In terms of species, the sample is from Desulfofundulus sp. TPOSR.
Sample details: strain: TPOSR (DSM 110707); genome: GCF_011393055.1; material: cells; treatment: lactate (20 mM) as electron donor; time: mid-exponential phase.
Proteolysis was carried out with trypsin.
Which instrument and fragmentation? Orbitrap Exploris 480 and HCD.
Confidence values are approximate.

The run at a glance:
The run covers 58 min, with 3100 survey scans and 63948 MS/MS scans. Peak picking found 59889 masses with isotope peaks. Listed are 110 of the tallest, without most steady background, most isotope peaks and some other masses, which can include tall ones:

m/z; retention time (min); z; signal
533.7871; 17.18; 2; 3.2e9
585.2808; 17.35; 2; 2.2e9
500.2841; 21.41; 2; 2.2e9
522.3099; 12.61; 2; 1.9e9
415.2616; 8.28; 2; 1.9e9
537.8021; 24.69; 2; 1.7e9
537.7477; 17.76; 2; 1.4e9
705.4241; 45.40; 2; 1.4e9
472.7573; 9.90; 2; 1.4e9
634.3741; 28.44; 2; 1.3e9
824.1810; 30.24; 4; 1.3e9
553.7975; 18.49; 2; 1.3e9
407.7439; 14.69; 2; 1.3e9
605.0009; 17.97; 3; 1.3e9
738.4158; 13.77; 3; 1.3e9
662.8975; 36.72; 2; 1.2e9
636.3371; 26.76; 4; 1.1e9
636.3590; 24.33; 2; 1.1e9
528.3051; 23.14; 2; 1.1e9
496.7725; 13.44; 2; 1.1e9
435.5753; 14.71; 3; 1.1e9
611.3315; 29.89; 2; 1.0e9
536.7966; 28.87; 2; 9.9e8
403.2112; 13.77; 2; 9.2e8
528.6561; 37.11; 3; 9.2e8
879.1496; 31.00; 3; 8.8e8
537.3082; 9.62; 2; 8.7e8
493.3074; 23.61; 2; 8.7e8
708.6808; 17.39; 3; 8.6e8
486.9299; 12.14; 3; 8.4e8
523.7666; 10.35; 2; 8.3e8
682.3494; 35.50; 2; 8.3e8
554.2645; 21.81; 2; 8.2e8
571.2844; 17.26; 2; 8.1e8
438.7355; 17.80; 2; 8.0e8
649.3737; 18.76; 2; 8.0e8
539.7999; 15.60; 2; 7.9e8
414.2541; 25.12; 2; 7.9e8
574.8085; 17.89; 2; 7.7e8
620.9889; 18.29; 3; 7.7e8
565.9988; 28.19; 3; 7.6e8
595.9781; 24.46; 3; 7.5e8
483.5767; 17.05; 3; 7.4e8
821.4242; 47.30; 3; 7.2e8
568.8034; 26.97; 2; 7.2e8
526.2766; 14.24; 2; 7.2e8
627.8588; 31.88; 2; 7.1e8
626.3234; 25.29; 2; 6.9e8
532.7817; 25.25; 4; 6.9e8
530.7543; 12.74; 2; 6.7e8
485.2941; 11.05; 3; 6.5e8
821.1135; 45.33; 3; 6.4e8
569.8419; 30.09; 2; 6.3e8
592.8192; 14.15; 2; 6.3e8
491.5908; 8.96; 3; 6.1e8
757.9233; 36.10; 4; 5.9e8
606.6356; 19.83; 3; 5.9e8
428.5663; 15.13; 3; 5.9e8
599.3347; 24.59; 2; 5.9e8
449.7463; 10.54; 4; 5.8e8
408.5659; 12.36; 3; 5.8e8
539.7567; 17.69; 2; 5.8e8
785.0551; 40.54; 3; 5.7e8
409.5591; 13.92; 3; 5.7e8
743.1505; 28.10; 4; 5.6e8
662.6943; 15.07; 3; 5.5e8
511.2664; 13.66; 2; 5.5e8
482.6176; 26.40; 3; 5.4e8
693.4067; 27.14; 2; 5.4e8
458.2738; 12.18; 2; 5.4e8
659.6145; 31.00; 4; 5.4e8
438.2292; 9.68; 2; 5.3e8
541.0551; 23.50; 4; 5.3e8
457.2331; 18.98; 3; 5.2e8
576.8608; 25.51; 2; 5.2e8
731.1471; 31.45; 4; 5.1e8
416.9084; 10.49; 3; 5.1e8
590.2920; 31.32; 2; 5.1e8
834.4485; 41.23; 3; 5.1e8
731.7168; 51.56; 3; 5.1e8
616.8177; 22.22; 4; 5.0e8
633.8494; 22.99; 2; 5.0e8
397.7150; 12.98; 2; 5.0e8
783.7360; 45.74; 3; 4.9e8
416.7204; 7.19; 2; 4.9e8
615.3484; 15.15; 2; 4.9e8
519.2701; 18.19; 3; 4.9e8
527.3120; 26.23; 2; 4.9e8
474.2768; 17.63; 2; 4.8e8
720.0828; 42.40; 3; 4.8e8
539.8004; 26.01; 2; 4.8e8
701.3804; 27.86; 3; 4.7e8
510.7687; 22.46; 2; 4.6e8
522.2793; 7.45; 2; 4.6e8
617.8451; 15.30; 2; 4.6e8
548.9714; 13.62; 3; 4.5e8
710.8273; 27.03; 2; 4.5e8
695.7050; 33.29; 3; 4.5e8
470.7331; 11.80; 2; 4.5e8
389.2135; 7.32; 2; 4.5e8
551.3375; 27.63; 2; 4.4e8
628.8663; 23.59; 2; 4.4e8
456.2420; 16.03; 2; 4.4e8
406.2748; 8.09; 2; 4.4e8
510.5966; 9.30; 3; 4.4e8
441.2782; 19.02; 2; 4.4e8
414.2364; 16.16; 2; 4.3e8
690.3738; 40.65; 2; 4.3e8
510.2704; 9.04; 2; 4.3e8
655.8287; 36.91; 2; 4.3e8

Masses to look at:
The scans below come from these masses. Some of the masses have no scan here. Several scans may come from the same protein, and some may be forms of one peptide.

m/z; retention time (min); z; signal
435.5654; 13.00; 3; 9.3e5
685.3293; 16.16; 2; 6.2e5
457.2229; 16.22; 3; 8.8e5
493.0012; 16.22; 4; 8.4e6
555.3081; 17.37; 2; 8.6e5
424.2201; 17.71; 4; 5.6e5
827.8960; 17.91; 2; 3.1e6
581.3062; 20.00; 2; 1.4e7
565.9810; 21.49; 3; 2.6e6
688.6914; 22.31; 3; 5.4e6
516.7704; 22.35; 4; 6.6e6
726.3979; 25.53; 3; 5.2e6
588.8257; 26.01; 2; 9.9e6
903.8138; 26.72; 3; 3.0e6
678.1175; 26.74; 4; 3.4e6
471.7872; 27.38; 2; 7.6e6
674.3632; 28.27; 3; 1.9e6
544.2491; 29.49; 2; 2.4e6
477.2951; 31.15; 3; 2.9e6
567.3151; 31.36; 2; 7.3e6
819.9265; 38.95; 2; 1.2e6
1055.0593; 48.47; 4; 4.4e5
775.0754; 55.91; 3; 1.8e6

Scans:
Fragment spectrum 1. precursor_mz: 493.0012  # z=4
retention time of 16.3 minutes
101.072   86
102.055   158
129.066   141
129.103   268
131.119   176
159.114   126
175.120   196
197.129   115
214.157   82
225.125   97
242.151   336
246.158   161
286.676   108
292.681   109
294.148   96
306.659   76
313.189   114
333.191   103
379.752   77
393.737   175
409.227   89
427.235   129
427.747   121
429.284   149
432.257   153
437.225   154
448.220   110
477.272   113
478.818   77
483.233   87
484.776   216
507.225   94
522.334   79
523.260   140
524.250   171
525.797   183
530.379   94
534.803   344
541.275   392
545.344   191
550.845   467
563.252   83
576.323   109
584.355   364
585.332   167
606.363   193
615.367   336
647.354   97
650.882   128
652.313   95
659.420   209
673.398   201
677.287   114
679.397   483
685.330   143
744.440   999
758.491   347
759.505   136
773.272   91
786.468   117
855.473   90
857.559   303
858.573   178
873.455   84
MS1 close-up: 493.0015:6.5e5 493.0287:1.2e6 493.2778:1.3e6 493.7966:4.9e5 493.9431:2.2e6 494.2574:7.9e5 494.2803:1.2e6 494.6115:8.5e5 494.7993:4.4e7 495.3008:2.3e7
Annotation: a2 = 159.114 | y1 = 175.120 | y2 = 246.158 | y4 = 448.220 | y5 = 563.252 | y6 = 677.287 | y12^2+ = 685.330
Peptide call: SVKDGIPNRDPLNDSDAR
Estimated probability: 90%
Alternative assignments: nothing close
From: CRISPR-associated protein, Csh2 family (SAMN02745219_03416, A0A1M6MEL9, Desulfofundulus thermosubterraneus)

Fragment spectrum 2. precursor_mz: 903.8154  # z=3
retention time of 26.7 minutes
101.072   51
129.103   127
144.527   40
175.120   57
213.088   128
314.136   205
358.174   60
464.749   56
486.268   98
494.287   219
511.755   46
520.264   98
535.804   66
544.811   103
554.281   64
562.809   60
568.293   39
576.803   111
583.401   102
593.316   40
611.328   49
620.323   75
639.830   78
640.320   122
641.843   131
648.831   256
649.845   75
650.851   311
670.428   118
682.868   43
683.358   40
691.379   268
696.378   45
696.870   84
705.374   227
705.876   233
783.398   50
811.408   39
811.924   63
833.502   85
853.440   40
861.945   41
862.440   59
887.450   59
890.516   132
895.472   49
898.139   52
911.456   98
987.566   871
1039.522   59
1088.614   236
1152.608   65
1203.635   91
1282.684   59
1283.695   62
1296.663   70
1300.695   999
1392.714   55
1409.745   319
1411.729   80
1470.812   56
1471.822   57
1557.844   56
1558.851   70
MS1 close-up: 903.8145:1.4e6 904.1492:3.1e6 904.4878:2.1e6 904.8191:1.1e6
Annotation: immonium Q = 101.072 | y1 = 175.120 | internal PD = 213.088 | internal PDT = 314.136 | b3 = 358.174 | b4 = 486.268 | y9^2+ = 494.287 | b9-17^2+ = 511.755 | b9^2+ = 520.264 | y10-18^2+ = 535.804 | y10^2+ = 544.811 | b10-17^2+ = 568.293 | b10^2+ = 576.803 | y5 = 583.401 | y11-18^2+ = 593.316 | b11^2+ = 620.323 | b12-18^2+ = 639.830 | b12-17^2+ = 640.320 | y12-18^2+ = 641.843 | b12^2+ = 648.831 | y12^2+ = 650.851 | y6 = 670.428 | b13-18^2+ = 696.378 | b13-17^2+ = 696.870 | b13^2+ = 705.374 | b13^2+ isotope = 705.876 | b7 = 783.398 | b15^2+ = 811.408 | y7 = 833.502 | b16-17^2+ = 853.440 | b16^2+ = 861.945 | b16^2+ isotope = 862.440 | y8 = 890.516 | parent-17^3+ = 898.139 | b8 = 911.456 | y9 = 987.566 | b9 = 1039.522 | y10 = 1088.614 | b10 = 1152.608 | y11 = 1203.635 | y12-18 = 1282.684 | y12-18 isotope = 1283.695 | b12 = 1296.663 | y12 = 1300.695 | b13-17 = 1392.714 | b13 = 1409.745 | y14 = 1470.812 | y14 isotope = 1471.822 | y15 = 1557.844 | y15 isotope = 1558.851
Peptide call: KNDKPEAQQISGLPDTPGYSPVLVR
Estimated probability: 99%
Alternative assignments: nothing close
From: HD domain-containing protein (SAMN02745219_03559, A0A1M6MZ81, Desulfofundulus thermosubterraneus)

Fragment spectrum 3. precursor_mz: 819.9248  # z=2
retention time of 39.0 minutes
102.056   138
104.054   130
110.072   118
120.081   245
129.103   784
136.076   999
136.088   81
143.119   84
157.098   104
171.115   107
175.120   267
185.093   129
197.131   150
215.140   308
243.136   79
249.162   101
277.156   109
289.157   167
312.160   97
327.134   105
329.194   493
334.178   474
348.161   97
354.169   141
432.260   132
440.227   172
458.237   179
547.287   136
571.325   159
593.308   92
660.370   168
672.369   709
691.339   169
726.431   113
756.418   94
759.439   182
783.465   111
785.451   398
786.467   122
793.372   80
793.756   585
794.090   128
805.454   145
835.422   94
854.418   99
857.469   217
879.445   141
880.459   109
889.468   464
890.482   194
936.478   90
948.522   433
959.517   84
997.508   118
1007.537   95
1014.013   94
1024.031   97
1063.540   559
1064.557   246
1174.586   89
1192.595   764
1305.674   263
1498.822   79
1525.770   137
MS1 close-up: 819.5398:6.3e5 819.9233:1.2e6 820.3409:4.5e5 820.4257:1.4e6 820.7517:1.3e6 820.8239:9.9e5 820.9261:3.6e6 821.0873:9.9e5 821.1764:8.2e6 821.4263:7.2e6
Annotation: immonium E = 102.056 | immonium Y = 136.076 | a2 = 143.119 | b2 = 171.115 | y1 = 175.120 | internal IT-18 = 197.131 | internal IT = 215.140 | internal LE = 243.136 | internal YL-28 = 249.162 | internal YL = 277.156 | y3 = 329.194 | b3 = 334.178 | y4-18 = 440.227 | y4 = 458.237 | y5 = 571.325 | y6 = 672.369 | b6 = 691.339 | y7 = 785.451 | y8 = 948.522 | y9 = 1063.540 | y10-18 = 1174.586 | y10 = 1192.595 | y11 = 1305.674 | y13 = 1525.770
Peptide call: IGYLEDYITLEPGR
Estimated probability: 99%
Alternative assignments: nothing close
From: CRISPR-associated protein, Csh2 family (SAMN02745219_03416, A0A1M6MEL9, Desulfofundulus thermosubterraneus)

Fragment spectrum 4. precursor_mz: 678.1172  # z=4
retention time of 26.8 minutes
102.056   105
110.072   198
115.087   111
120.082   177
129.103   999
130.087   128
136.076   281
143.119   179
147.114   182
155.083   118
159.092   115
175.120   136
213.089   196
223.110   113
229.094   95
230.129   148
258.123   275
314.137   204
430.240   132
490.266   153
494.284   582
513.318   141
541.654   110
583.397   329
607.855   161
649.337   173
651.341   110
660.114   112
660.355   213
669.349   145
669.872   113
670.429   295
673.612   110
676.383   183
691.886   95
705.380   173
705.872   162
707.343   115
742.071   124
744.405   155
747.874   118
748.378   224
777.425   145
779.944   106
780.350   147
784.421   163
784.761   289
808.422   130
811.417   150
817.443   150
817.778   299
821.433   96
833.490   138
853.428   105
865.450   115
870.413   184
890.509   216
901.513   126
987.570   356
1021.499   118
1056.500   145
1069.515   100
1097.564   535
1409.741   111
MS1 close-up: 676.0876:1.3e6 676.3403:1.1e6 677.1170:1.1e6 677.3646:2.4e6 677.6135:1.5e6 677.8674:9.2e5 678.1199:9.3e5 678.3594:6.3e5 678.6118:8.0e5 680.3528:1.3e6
The same neutral mass as scan 2, in a different charge state and at about the same time. The peaks in common include that scan's b15^2+, y1, y5, y6, y7, y8, y9 and y9^2+.
Annotation: immonium E = 102.056 | immonium Y = 136.076 | y1 = 175.120 | internal PDT = 314.137 | y9^2+ = 494.284 | y5 = 583.397 | y6 = 670.429 | parent-18^4+ = 673.612 | b13^2+ = 705.380 | y22^3+ = 784.761 | b15^2+ = 811.417 | y7 = 833.490 | b16-17^2+ = 853.428 | y8 = 890.509 | y9 = 987.570 | b9-18 = 1021.499 | b13 = 1409.741
Peptide call: KNDKPEAQQISGLPDTPGYSPVLVR
Estimated probability: 90%
Alternative assignments: nothing close
From: HD domain-containing protein (SAMN02745219_03559, A0A1M6MZ81, Desulfofundulus thermosubterraneus)

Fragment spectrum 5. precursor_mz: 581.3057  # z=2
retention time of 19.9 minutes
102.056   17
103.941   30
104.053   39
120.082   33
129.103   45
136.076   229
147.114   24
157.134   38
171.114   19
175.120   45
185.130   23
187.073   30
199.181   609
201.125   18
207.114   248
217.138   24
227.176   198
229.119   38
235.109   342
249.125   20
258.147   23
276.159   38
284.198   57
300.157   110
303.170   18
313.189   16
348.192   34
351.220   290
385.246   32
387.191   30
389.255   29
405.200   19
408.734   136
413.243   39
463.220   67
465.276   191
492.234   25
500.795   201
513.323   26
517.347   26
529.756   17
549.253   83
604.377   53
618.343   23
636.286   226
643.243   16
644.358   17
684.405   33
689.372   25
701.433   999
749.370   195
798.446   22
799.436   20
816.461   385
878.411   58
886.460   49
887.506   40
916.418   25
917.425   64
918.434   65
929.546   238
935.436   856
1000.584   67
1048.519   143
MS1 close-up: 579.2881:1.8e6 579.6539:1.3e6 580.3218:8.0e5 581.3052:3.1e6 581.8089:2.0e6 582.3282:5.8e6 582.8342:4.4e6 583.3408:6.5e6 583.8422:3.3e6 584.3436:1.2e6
Annotation: immonium E = 102.056 | y1-18 = 129.103 | y1 = 147.114 | a2 = 199.181 | b2 = 227.176 | y2-18 = 258.147 | y2 = 276.159 | b3 = 284.198 | internal LGE = 300.157 | a4 = 385.246 | y3-18 = 387.191 | y3 = 405.200 | b4 = 413.243 | y4 = 492.234 | y5 = 549.253 | y6 = 636.286 | y7 = 749.370 | y8 = 878.411 | b9 = 886.460 | y9-18 = 917.425 | y9-18 isotope = 918.434 | y9 = 935.436 | y10 = 1048.519
Peptide call: LLGELSGSEEK
Estimated probability: 99%
Alternative assignments: nothing close
From: CRISPR-associated protein, Csh2 family (SAMN02745219_03416, A0A1M6MEL9, Desulfofundulus thermosubterraneus)

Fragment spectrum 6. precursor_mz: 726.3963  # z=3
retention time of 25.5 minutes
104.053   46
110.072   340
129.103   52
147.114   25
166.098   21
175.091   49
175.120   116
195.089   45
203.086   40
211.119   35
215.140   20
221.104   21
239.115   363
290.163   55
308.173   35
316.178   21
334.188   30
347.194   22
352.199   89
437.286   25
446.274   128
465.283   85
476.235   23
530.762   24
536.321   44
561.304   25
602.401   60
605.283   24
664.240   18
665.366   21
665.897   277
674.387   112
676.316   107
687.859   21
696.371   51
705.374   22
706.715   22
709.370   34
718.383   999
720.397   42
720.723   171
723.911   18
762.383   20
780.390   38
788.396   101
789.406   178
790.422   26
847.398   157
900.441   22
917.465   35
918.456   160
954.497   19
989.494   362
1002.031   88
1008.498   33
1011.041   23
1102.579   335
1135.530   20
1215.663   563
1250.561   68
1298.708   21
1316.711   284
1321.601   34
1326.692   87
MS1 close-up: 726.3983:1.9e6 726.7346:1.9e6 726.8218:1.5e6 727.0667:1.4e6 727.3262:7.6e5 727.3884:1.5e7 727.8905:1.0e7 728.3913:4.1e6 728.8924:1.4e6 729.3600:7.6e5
Annotation: y1 = 175.120 | b9^2+ = 530.762 | y5 = 602.401 | y12^2+ = 665.897 | parent-18^3+ = 720.397 | parent-17^3+ = 720.723 | b14^2+ = 788.396 | b7 = 847.398 | y17^2+ = 954.497 | b18^2+ = 1002.031 | y18^2+ = 1011.041
Peptide call: RIFGEEDGRISLSDVSIKR
Estimated probability: 90%
Alternative assignments: nothing close
From: CRISPR-associated protein, Csh2 family (SAMN02745219_03416, A0A1M6MEL9, Desulfofundulus thermosubterraneus)
Probable second peptide in the scan: HTLLAEDLDTAVR, 2+, precursor 727.39. Ions: b2 = 239.115 | b3 = 352.199 | y4 = 446.274 | b4 = 465.283 | b5 = 536.321 | y5 = 561.304 | b6 = 665.366 | y6 = 674.387 | b7 = 780.390 | y8 = 918.456 | y9 = 989.494 | b9 = 1008.498 | y10 = 1102.579 | y11 = 1215.663 | y12 = 1316.711

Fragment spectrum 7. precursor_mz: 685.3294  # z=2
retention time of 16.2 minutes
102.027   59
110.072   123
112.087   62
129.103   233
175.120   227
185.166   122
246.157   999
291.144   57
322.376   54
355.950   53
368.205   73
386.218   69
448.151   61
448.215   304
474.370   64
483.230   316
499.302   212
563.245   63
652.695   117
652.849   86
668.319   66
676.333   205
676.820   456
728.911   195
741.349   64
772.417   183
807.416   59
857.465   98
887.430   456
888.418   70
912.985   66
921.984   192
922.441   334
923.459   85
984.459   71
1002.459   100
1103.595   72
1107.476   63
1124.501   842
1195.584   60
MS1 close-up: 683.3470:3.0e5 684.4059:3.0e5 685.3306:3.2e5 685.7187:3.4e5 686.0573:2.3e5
Relative to scan 1, the neutral mass is about 599.33 Da lighter. Shared peaks include that scan's y1, y2, y4 and y5.
Annotation: immonium R-17 = 112.087 | y1 = 175.120 | y2 = 246.157 | b3 = 368.205 | y4 = 448.215 | b4 = 483.230 | y5 = 563.245 | parent-18^2+ = 676.333 | parent-17^2+ = 676.820 | b7 = 807.416 | y8 = 887.430 | b8 = 922.441 | y9 = 1002.459 | b10-17 = 1107.476 | b10 = 1124.501
Peptide call: PNRDPLNDSDAR
Estimated probability: 99%
Alternative assignments: nothing close
From: CRISPR-associated protein, Csh2 family (SAMN02745219_03416, A0A1M6MEL9, Desulfofundulus thermosubterraneus)

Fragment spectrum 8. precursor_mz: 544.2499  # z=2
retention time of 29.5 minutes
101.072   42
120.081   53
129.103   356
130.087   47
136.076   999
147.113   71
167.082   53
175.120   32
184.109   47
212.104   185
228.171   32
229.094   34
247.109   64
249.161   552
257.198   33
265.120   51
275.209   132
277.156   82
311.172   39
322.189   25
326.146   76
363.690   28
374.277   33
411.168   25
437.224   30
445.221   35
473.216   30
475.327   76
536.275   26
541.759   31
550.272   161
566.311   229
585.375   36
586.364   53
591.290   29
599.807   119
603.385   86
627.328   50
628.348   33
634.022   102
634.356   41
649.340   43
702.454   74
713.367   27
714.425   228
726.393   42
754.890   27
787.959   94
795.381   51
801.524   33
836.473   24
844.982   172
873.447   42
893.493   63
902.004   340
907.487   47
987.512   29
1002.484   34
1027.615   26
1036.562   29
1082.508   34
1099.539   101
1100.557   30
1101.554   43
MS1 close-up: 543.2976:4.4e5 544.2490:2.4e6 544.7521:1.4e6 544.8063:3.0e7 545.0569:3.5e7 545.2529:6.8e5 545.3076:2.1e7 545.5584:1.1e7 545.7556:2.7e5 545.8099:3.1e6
Annotation: immonium F = 120.081 | immonium Y = 136.076 | y1 = 175.120 | a2 = 265.120 | y2 = 322.189 | y4 = 566.311 | y6 = 795.381
Peptide call: EYNDPFFR
Estimated probability: 40%
Alternative assignments: nothing close
From: CRISPR-associated protein, Csh2 family (SAMN02745219_03416, A0A1M6MEL9, Desulfofundulus thermosubterraneus), if the peptide is right

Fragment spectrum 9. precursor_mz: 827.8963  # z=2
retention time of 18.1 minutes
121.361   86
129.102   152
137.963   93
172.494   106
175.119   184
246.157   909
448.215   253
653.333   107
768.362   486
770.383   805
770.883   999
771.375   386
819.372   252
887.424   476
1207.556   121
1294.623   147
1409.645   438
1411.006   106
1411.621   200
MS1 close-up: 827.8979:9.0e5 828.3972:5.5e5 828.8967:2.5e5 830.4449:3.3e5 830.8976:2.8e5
Against scan 7, this peptide measures about 285.13 Da heavier. Recurring here: that scan's y1, y2, y4 and y8. Moved by the same mass: scan 7's b3 to 653.333 (b6 here), b4 to 768.362 (b7 here), b8 to 1207.556 (b11 here), b10 to 1409.645 (b13 here).
Annotation: y1 = 175.119 | y2 = 246.157 | y4 = 448.215 | b6 = 653.333 | b7 = 768.362 | y14^2+ = 770.383 | y14^2+ isotope = 770.883 | parent-17^2+ = 819.372 | y8 = 887.424 | b11 = 1207.556 | b12 = 1294.623 | b13 = 1409.645
Peptide call: DGIPNRDPLNDSDAR
Estimated probability: 99%
Alternative assignments: nothing close
From: CRISPR-associated protein, Csh2 family (SAMN02745219_03416, A0A1M6MEL9, Desulfofundulus thermosubterraneus)

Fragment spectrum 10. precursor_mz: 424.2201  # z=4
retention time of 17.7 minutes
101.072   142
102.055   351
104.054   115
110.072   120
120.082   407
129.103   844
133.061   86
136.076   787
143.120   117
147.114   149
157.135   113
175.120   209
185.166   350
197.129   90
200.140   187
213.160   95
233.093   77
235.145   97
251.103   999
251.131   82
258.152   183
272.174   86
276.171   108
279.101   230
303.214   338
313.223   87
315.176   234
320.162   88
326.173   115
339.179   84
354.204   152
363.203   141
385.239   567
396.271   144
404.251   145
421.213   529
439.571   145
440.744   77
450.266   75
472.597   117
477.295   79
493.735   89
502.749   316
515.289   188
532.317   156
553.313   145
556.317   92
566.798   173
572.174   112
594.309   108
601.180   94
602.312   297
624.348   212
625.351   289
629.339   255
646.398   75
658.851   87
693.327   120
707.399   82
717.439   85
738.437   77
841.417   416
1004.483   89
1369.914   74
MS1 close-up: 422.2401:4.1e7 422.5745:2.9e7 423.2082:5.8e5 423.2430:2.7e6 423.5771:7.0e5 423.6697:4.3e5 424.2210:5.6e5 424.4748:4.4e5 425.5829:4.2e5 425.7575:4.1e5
Annotation: immonium Y = 136.076 | y1 = 175.120 | internal VL-28 = 185.166 | internal AK = 200.140 | internal VL = 213.160 | a2 = 251.103 | y4^2+ = 258.152 | b2 = 279.101 | y2 = 303.214 | internal LAK = 313.223 | y6^2+ = 315.176 | internal AKY = 363.203 | y8^2+ = 421.213 | y12^3+ = 439.571 | y13^3+ = 472.597 | y9-18^2+ = 493.735 | y9^2+ = 502.749 | y4 = 515.289 | y10^2+ = 566.798 | y11^2+ = 602.312 | y6 = 629.339 | y12^2+ = 658.851 | y8 = 841.417 | y9 = 1004.483
Peptide call: DYVLAKYPDGGPDKR
Estimated probability: 99%
Alternative assignments: nothing close
From: CRISPR-associated protein, Csh2 family (SAMN02745219_03416, A0A1M6MEL9, Desulfofundulus thermosubterraneus)

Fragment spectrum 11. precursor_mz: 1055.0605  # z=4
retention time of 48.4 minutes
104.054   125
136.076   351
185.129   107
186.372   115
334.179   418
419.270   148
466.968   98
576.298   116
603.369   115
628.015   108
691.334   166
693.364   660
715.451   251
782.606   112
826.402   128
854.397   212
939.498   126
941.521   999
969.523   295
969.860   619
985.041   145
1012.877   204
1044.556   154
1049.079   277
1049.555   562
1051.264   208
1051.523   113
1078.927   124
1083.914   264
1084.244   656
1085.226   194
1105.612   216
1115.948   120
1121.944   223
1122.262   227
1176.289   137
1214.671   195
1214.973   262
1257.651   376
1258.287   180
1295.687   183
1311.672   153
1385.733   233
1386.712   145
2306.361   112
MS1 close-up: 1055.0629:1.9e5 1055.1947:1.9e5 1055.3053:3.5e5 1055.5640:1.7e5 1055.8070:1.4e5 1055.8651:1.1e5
Annotation: immonium Y = 136.076 | b3 = 334.179 | y17^3+ = 628.015 | b6 = 691.334 | y6 = 715.451 | a7 = 826.402 | b7 = 854.397 | y17^2+ = 941.521 | y27^3+ = 969.523 | y27^3+ isotope = 969.860 | y18^2+ = 985.041 | y30^3+ = 1083.914 | y30^3+ isotope = 1084.244 | y21^2+ = 1105.612
Peptide call: IGYLEDYITLEPGREAWLGASPPTQLSDVTLDVRELAK as its M+1 isotope
Estimated probability: 90%
Alternative assignments: nothing close
From: CRISPR-associated protein, Csh2 family (SAMN02745219_03416, A0A1M6MEL9, Desulfofundulus thermosubterraneus)

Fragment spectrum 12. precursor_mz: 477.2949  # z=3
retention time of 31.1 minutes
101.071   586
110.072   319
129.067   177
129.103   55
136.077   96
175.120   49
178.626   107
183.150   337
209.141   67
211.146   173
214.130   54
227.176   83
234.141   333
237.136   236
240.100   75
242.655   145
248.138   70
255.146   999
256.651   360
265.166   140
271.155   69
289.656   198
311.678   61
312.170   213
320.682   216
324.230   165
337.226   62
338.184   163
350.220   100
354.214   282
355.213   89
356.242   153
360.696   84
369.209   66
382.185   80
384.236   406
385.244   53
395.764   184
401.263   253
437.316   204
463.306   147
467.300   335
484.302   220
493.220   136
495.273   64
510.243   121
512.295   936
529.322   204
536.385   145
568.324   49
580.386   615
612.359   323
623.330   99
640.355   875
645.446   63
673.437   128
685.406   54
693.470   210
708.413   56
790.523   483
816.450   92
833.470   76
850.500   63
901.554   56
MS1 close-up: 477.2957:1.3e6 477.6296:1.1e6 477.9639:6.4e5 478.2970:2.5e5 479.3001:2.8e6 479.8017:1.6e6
Annotation: immonium Q = 101.071 | immonium H = 110.072 | b3^2+ = 136.077 | internal PL-28 = 183.150 | internal PL = 211.146 | b2 = 214.130 | internal LL = 227.176 | y2-18 = 237.136 | b5-17^2+ = 248.138 | y2 = 255.146 | b5^2+ = 256.651 | b3 = 271.155 | b6-18^2+ = 311.678 | b6-17^2+ = 312.170 | b6^2+ = 320.682 | internal PLL = 324.230 | internal LVH = 350.220 | y3 = 354.214 | a4 = 356.242 | b7-17^2+ = 360.696 | b7^2+ = 369.209 | b4 = 384.236 | y7^2+ = 395.764 | internal PLLL = 437.316 | internal LLVH = 463.306 | y4 = 467.300 | a5 = 484.302 | b5-17 = 495.273 | b5 = 512.295 | internal PLLLV = 536.385 | y5 = 580.386 | a6 = 612.359 | b6-17 = 623.330 | b6 = 640.355 | y6 = 693.470 | y7 = 790.523 | b8-17 = 833.470 | b8 = 850.500 | y8-17 = 901.554
Peptide call: GRGLQQPLLLVHV
Estimated probability: 99%
Alternative assignments: nothing close
From: CRISPR-associated protein, Csh2 family (SAMN02745219_03416, A0A1M6MEL9, Desulfofundulus thermosubterraneus)

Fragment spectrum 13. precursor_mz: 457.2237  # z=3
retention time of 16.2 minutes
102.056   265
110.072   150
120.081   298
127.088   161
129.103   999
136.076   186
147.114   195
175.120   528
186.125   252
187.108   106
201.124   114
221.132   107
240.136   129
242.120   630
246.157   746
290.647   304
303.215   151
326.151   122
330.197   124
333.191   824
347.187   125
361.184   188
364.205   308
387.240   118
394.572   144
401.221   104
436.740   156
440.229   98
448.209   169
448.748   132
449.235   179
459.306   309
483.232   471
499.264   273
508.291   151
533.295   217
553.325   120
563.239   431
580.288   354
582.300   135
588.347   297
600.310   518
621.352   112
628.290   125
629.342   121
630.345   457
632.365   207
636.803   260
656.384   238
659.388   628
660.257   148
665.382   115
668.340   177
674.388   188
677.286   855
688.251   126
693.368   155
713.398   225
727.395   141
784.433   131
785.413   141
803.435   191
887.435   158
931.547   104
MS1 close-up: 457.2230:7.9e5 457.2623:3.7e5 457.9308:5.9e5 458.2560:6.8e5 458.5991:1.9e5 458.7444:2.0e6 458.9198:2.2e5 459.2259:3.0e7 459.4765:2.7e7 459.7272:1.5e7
The same neutral mass as scan 7, in a different charge state and at about the same time. The peaks in common include that scan's b4, y1, y2, y5 and y8.
Annotation: y1 = 175.120 | b4^2+ = 242.120 | y2 = 246.157 | b5^2+ = 290.647 | b6^2+ = 347.187 | y3 = 361.184 | b4 = 483.232 | y5 = 563.239 | b5 = 580.288 | y11-17^2+ = 628.290 | y11^2+ = 636.803 | y6-17 = 660.257 | y6 = 677.286 | b6 = 693.368 | y8 = 887.435
Peptide call: PNRDPLNDSDAR
Estimated probability: 99%
Alternative assignments: nothing close
From: CRISPR-associated protein, Csh2 family (SAMN02745219_03416, A0A1M6MEL9, Desulfofundulus thermosubterraneus)

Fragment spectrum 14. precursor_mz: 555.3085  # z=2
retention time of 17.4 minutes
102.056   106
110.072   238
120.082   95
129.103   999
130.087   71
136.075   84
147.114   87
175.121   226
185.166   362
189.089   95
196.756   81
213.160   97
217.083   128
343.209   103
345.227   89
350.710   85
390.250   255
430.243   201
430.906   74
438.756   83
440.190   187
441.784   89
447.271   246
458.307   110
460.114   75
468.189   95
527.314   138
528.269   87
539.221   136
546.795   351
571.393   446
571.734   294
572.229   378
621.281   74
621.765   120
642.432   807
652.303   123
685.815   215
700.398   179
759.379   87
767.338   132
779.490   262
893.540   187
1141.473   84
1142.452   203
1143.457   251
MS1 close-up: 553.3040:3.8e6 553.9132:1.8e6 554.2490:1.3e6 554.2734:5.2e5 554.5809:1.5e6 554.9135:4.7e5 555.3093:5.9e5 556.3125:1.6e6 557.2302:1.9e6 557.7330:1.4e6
Annotation: immonium E = 102.056 | immonium H = 110.072 | y1 = 175.121 | a2 = 189.089 | b2 = 217.083 | y3 = 345.227 | y7^2+ = 390.250 | y8-17^2+ = 438.756 | a4 = 440.190 | y8^2+ = 447.271 | y4 = 458.307 | b4 = 468.189 | b5 = 539.221 | parent-17^2+ = 546.795 | y5 = 571.393 | y6 = 642.432 | b6 = 652.303 | y7 = 779.490 | y8 = 893.540
Peptide call: SENHALLGIR
Estimated probability: 99%
Alternative assignments: nothing close
From: HD domain-containing protein (SAMN02745219_03559, A0A1M6MZ81, Desulfofundulus thermosubterraneus)

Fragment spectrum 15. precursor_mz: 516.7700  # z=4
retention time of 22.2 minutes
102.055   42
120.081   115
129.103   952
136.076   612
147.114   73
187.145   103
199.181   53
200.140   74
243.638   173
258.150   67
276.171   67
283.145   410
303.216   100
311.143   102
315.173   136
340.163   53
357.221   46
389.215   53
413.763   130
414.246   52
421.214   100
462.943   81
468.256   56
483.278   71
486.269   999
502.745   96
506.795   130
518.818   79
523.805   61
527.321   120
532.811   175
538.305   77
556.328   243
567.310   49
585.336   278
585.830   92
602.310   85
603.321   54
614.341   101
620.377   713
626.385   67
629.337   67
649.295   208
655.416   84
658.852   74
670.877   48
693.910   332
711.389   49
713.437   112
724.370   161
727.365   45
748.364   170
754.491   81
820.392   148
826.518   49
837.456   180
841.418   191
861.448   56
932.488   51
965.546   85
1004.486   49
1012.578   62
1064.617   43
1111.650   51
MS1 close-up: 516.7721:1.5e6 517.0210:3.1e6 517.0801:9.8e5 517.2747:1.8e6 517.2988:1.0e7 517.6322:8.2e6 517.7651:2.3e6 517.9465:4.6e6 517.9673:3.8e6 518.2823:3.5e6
Against scan 10, the neutral mass is about 370.20 Da heavier. The peaks in common include that scan's y6, y6^2+, y8, y8^2+, y9, y9^2+, y11^2+ and y12^2+. Moved by the same mass: scan 10's b2 to 649.295 (b5 here).
Annotation: immonium Y = 136.076 | y4^2+ = 258.150 | y2 = 303.216 | y6^2+ = 315.173 | y8^2+ = 421.214 | y9^2+ = 502.745 | y11^2+ = 602.310 | b10-18^2+ = 603.321 | y6 = 629.337 | b5 = 649.295 | y12^2+ = 658.852 | b6 = 748.364 | y8 = 841.418 | b7 = 861.448 | b8 = 932.488 | y9 = 1004.486
Peptide call: DVRDYVLAKYPDGGPDKR
Estimated probability: 99%
Alternative assignments: nothing close
From: CRISPR-associated protein, Csh2 family (SAMN02745219_03416, A0A1M6MEL9, Desulfofundulus thermosubterraneus)
Probable second peptide in the scan: YFKVGEIKVPGGQK, 3+, precursor 517.30. Ions: y1 = 147.114 | y4 = 389.215 | y5 = 486.269 | b4 = 538.305 | y6 = 585.336 | y7 = 713.437 | b6 = 724.370 | y8 = 826.518 | b7 = 837.456 | b8 = 965.546 | y10 = 1012.578 | b9 = 1064.617 | y11 = 1111.650

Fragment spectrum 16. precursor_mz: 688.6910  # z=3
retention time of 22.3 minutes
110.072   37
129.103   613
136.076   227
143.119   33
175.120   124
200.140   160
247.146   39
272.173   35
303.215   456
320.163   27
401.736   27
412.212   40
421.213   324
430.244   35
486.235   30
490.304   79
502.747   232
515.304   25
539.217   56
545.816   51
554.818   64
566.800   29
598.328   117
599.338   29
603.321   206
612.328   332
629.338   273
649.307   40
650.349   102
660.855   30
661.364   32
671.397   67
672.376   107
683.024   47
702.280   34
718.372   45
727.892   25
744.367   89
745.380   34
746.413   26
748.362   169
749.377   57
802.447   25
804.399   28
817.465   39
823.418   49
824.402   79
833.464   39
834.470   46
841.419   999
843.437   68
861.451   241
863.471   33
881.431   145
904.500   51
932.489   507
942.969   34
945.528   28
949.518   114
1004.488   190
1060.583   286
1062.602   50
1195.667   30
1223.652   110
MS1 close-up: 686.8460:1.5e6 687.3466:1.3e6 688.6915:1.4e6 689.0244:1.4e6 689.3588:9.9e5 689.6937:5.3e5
Same neutral mass as scan 15, in a different charge state and at about the same time. The peaks in common include that scan's b7, b8, y2, y6, y8, y8^2+, y9 and y9^2+.
Annotation: immonium Y = 136.076 | y1 = 175.120 | internal AK = 200.140 | y2 = 303.215 | y8-18^2+ = 412.212 | y8^2+ = 421.213 | b4 = 486.235 | y9^2+ = 502.747 | y4 = 515.304 | y10^2+ = 566.800 | b10-18^2+ = 603.321 | b10^2+ = 612.328 | y6 = 629.338 | y12-17^2+ = 650.349 | b11^2+ = 660.855 | parent-17^3+ = 683.024 | b12^2+ = 718.372 | y7 = 744.367 | b6 = 748.362 | y8-18 = 823.418 | y8-17 = 824.402 | y8 = 841.419 | b7-18 = 843.437 | b7 = 861.451 | b16^2+ = 881.431 | a8 = 904.500 | b8 = 932.489 | y9 = 1004.488 | b9 = 1060.583 | b10 = 1223.652
Peptide call: DVRDYVLAKYPDGGPDKR
Estimated probability: 99%
Alternative assignments: nothing close
From: CRISPR-associated protein, Csh2 family (SAMN02745219_03416, A0A1M6MEL9, Desulfofundulus thermosubterraneus)

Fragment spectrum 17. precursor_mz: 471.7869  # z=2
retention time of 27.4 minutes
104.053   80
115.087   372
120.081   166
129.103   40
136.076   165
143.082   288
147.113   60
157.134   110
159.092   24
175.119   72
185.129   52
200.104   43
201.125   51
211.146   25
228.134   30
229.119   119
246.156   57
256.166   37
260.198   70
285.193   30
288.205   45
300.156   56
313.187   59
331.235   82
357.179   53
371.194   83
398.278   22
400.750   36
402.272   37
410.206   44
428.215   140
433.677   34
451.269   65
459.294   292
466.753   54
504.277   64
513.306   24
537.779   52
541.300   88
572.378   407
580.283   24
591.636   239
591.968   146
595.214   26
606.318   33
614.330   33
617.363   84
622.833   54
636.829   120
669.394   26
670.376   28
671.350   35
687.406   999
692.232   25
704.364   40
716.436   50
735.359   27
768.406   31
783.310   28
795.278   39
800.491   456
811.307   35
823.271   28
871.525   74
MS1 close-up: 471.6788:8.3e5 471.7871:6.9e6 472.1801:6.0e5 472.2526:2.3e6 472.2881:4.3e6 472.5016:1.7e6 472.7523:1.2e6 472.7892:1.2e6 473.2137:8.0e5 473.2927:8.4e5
Annotation: a2 = 115.087 | y1-18 = 129.103 | b2 = 143.082 | y1 = 147.113 | internal AI-28 = 157.134 | internal AI = 185.129 | internal GAA = 200.104 | internal ID-28 = 201.125 | internal ID = 229.119 | b3 = 256.166 | y2 = 260.198 | internal AID = 300.156 | internal LGAA = 313.187 | y3 = 331.235 | internal DLGA = 357.179 | b4 = 371.194 | y8^2+ = 400.750 | y4 = 402.272 | y5 = 459.294 | a6 = 513.306 | b6 = 541.300 | y6 = 572.378 | y7-18 = 669.394 | y7-17 = 670.376 | y7 = 687.406 | y8 = 800.491 | y9 = 871.525
Peptide call: AAIDLGAALK
Estimated probability: 99%
Alternative assignments: nothing close
From: Protein-glutamate methylesterase/protein-glutamine glutaminase (cheB, A0A1M6K171, Desulfofundulus thermosubterraneus)

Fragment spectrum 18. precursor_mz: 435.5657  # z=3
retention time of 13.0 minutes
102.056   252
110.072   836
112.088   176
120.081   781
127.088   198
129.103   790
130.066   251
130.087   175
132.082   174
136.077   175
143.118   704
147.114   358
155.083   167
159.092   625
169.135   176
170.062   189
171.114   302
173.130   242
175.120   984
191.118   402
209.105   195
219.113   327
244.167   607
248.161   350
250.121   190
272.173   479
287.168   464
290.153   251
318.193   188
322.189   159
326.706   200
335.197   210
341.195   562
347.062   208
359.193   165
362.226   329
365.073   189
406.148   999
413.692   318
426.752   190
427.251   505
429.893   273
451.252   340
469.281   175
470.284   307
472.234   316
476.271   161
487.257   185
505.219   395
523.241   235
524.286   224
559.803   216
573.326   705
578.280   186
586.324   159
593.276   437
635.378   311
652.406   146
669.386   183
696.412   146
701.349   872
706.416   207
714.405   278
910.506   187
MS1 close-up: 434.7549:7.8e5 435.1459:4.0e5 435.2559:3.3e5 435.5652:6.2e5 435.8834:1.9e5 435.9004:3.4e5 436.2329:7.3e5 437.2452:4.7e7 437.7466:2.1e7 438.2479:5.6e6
Annotation: immonium E = 102.056 | immonium H = 110.072 | y1-18 = 129.103 | y1-17 = 130.087 | y1 = 147.114 | immonium W = 159.092 | y2 = 248.161 | y5^2+ = 287.168 | y3-18 = 359.193 | parent-17^3+ = 429.893 | y4 = 476.271 | y9^2+ = 524.286 | y10^2+ = 559.803 | y5 = 573.326 | y8 = 910.506
Peptide call: WAHSLHPVETK
Estimated probability: 99%
Alternative assignments: nothing close
From: CRISPR-associated protein, Csh2 family (SAMN02745219_03416, A0A1M6MEL9, Desulfofundulus thermosubterraneus)

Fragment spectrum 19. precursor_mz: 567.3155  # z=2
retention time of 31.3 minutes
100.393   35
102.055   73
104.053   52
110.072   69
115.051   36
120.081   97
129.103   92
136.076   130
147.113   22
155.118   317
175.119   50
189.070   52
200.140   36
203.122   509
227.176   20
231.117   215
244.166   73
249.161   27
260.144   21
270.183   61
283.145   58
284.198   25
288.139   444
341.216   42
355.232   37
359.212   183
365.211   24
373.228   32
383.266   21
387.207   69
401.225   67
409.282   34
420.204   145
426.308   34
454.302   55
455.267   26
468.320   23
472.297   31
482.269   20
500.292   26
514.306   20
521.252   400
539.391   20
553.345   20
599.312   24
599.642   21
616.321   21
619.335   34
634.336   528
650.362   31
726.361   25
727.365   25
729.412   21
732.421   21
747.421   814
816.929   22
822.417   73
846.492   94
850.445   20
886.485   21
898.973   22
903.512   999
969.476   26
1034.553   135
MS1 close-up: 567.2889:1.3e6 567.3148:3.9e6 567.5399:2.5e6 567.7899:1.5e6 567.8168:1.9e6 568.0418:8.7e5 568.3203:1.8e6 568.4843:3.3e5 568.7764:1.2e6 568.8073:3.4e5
Annotation: immonium M = 104.053 | y1 = 175.119 | internal MG = 189.070 | a2 = 203.122 | internal LL = 227.176 | b2 = 231.117 | a3 = 260.144 | internal GVL = 270.183 | b3 = 288.139 | a4 = 359.212 | y7-18^2+ = 365.211 | internal GVLL = 383.266 | b4 = 387.207 | internal MGVL = 401.225 | y4 = 420.204 | a5 = 472.297 | b5 = 500.292 | y5 = 521.252 | y6-18 = 616.321 | y6 = 634.336 | y7-18 = 729.412 | y7 = 747.421 | y8 = 846.492 | y9-17 = 886.485 | y9 = 903.512 | y10 = 1034.553
Peptide call: VMGVLLTGMGR
Estimated probability: 99%
Alternative assignments: nothing close
From: Protein-glutamate methylesterase/protein-glutamine glutaminase (cheB, A0A1M6K171, Desulfofundulus thermosubterraneus)

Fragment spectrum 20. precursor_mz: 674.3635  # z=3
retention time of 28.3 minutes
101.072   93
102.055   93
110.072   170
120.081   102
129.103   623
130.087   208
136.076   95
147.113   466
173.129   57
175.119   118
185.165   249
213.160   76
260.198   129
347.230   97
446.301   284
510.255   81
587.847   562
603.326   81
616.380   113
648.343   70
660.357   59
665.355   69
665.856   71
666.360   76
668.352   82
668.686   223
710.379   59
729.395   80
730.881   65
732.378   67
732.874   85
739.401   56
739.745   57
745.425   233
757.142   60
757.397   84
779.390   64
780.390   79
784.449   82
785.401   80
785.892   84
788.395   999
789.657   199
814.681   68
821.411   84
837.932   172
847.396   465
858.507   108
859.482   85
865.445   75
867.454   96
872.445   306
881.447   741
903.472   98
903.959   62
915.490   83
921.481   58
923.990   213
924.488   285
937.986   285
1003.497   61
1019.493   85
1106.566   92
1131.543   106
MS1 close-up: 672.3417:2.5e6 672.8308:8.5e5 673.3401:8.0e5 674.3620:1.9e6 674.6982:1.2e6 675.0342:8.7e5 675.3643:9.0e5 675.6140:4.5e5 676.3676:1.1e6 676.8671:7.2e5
Compared with scan 6, this peptide measures about 156.10 Da lighter. Shared peaks include that scan's b7 and b14^2+. Shifted by that mass, divided by the ion's charge: scan 6's y5 to 446.301 (y4 here), y12^2+ to 587.847 (y11^2+ here).
Annotation: immonium E = 102.055 | immonium F = 120.081 | y1-18 = 129.103 | y1-17 = 130.087 | y1 = 147.113 | y2 = 260.198 | y3 = 347.230 | y4 = 446.301 | y11^2+ = 587.847 | b5 = 603.326 | parent-18^3+ = 668.352 | parent-17^3+ = 668.686 | b13^2+ = 730.881 | b6 = 732.378 | b14-18^2+ = 779.390 | b14^2+ = 788.395 | b15^2+ = 837.932 | b7 = 847.396 | b16-18^2+ = 872.445 | b16^2+ = 881.447 | y17-18^2+ = 923.990 | y17-17^2+ = 924.488 | b17^2+ = 937.986
Peptide call: RIFGEEDGRISLSDVSIK
Estimated probability: 99%
Alternative assignments: nothing close
From: CRISPR-associated protein, Csh2 family (SAMN02745219_03416, A0A1M6MEL9, Desulfofundulus thermosubterraneus)

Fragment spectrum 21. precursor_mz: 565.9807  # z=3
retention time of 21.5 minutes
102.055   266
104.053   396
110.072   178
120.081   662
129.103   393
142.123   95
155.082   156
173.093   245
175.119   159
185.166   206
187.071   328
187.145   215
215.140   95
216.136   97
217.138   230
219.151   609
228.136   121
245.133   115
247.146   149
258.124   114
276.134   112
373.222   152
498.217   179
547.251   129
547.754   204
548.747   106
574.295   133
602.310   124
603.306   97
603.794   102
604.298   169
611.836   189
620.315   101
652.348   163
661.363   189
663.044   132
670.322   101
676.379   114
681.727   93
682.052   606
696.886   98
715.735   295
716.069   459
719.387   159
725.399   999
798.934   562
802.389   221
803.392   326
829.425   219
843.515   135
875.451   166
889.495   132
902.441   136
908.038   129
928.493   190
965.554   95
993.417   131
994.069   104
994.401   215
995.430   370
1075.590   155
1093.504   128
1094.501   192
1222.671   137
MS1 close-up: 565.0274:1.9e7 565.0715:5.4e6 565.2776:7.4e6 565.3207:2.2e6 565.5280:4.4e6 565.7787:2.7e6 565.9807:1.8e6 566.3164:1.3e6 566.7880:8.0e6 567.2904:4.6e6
Annotation: immonium H = 110.072 | immonium F = 120.081 | y1-18 = 129.103 | a2 = 219.151 | internal GAV = 228.136 | b2 = 247.146 | internal FGA = 276.134 | y10^2+ = 611.836 | y11^2+ = 661.363 | y12^2+ = 696.886 | y13^2+ = 725.399 | y14^2+ = 798.934 | y7 = 889.495 | y9 = 1075.590 | y10 = 1222.671
Peptide call: VFGAVFSVKN(deam)KSFHK
Estimated probability: 90%
Alternative assignments: nothing close
From: CRISPR-associated protein, Csh2 family (SAMN02745219_03416, A0A1M6MEL9, Desulfofundulus thermosubterraneus)

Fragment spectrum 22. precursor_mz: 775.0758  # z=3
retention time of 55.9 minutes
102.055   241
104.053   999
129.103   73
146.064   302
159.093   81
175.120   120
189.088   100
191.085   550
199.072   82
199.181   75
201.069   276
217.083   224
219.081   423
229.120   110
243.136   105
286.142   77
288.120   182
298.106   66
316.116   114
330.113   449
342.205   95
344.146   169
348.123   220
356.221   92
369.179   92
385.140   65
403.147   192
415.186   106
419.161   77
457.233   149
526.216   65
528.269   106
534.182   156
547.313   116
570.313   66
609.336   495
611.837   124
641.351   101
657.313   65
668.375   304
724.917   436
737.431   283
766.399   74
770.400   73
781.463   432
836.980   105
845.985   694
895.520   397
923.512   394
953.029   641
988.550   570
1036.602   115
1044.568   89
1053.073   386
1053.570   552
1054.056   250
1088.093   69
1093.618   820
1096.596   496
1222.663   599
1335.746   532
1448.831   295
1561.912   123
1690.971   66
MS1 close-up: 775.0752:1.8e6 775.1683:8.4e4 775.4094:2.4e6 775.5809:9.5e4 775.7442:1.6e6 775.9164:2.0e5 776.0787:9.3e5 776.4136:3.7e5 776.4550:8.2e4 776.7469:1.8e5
Annotation: immonium E = 102.055 | immonium M = 104.053 | immonium W = 159.093 | y1 = 175.120 | internal SE-28 = 189.088 | a2 = 191.085 | internal SE-18 = 199.072 | b2-18 = 201.069 | internal SE = 217.083 | b2 = 219.081 | internal VE = 229.120 | internal EL = 243.136 | internal ADV = 286.142 | internal SEA = 288.120 | internal EAD-18 = 298.106 | internal EAD = 316.116 | b3-18 = 330.113 | internal VEL = 342.205 | internal DVE = 344.146 | b3 = 348.123 | internal ELL = 356.221 | internal SEAD = 403.147 | internal EADV = 415.186 | b4 = 419.161 | internal DVEL = 457.233 | b5 = 534.182 | y9^2+ = 547.313 | y5 = 609.336 | y10^2+ = 611.837 | y11^2+ = 668.375 | y12^2+ = 724.917 | y6 = 737.431 | y13^2+ = 781.463 | y14-18^2+ = 836.980 | y14^2+ = 845.985 | y15^2+ = 895.520 | y7 = 923.512 | y16^2+ = 953.029 | y17^2+ = 988.550 | y8 = 1036.602 | y18-17^2+ = 1044.568 | y18^2+ = 1053.073 | y18^2+ isotope = 1053.570 | y9 = 1093.618 | y19^2+ = 1096.596 | y10 = 1222.663 | y11 = 1335.746 | y12 = 1448.831 | y13 = 1561.912 | y14 = 1690.971
Peptide call: MSEADVELLLEGLWKGTLYR
Estimated probability: 99%
Alternative assignments: nothing close
From: CRISPR-associated protein, Csh2 family (SAMN02745219_03416, A0A1M6MEL9, Desulfofundulus thermosubterraneus)

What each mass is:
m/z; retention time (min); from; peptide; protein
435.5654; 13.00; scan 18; WAHSLHPVETK; CRISPR-associated protein, Csh2 family (A0A1M6MEL9)
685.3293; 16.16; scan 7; PNRDPLNDSDAR; CRISPR-associated protein, Csh2 family (A0A1M6MEL9)
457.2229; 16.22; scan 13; PNRDPLNDSDAR; CRISPR-associated protein, Csh2 family (A0A1M6MEL9)
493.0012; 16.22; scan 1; SVKDGIPNRDPLNDSDAR; CRISPR-associated protein, Csh2 family (A0A1M6MEL9)
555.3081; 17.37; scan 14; SENHALLGIR; HD domain-containing protein (A0A1M6MZ81)
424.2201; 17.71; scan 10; DYVLAKYPDGGPDKR; CRISPR-associated protein, Csh2 family (A0A1M6MEL9)
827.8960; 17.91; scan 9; DGIPNRDPLNDSDAR; CRISPR-associated protein, Csh2 family (A0A1M6MEL9)
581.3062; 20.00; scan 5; LLGELSGSEEK; CRISPR-associated protein, Csh2 family (A0A1M6MEL9)
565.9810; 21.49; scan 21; VFGAVFSVKN(deam)KSFHK; CRISPR-associated protein, Csh2 family (A0A1M6MEL9)
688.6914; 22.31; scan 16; DVRDYVLAKYPDGGPDKR; CRISPR-associated protein, Csh2 family (A0A1M6MEL9)
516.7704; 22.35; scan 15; DVRDYVLAKYPDGGPDKR; CRISPR-associated protein, Csh2 family (A0A1M6MEL9)
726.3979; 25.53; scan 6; RIFGEEDGRISLSDVSIKR; CRISPR-associated protein, Csh2 family (A0A1M6MEL9)
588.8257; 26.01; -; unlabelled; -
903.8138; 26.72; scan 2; KNDKPEAQQISGLPDTPGYSPVLVR; HD domain-containing protein (A0A1M6MZ81)
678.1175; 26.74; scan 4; KNDKPEAQQISGLPDTPGYSPVLVR; HD domain-containing protein (A0A1M6MZ81)
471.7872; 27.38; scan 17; AAIDLGAALK; cheB
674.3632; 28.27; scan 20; RIFGEEDGRISLSDVSIK; CRISPR-associated protein, Csh2 family (A0A1M6MEL9)
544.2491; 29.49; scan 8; EYNDPFFR (only a guess); CRISPR-associated protein, Csh2 family (A0A1M6MEL9), if the peptide is right
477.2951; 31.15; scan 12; GRGLQQPLLLVHV; CRISPR-associated protein, Csh2 family (A0A1M6MEL9)
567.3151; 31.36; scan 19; VMGVLLTGMGR; cheB
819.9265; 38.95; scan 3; IGYLEDYITLEPGR; CRISPR-associated protein, Csh2 family (A0A1M6MEL9)
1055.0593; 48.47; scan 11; IGYLEDYITLEPGREAWLGASPPTQLSDVTLDVRELAK as its M+1 isotope; CRISPR-associated protein, Csh2 family (A0A1M6MEL9)
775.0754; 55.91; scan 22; MSEADVELLLEGLWKGTLYR; CRISPR-associated protein, Csh2 family (A0A1M6MEL9)

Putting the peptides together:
- Scans 1, 3, 5, 6, 7, 9, 10, 11, 12, 13, 15, 16, 18, 20, 21 and 22: 14 peptides of CRISPR-associated protein, Csh2 family (SAMN02745219_03416, A0A1M6MEL9, Desulfofundulus thermosubterraneus). These scans cover residues 13-67, 117-131, 139-149, 195-214, 218-230, 239-276 and 301-311 of its 313 residues. Scan 8 may belong here too.
- Scans 2, 4 and 14: 2 peptides of HD domain-containing protein (SAMN02745219_03559, A0A1M6MZ81, Desulfofundulus thermosubterraneus). These scans cover residues 88-97 and 162-186 of its 261 residues.
- Scans 17 and 19: 2 peptides of Protein-glutamate methylesterase/protein-glutamine glutaminase (cheB, A0A1M6K171, Desulfofundulus thermosubterraneus). These scans cover residues 377-387 and 419-428 of its 443 residues.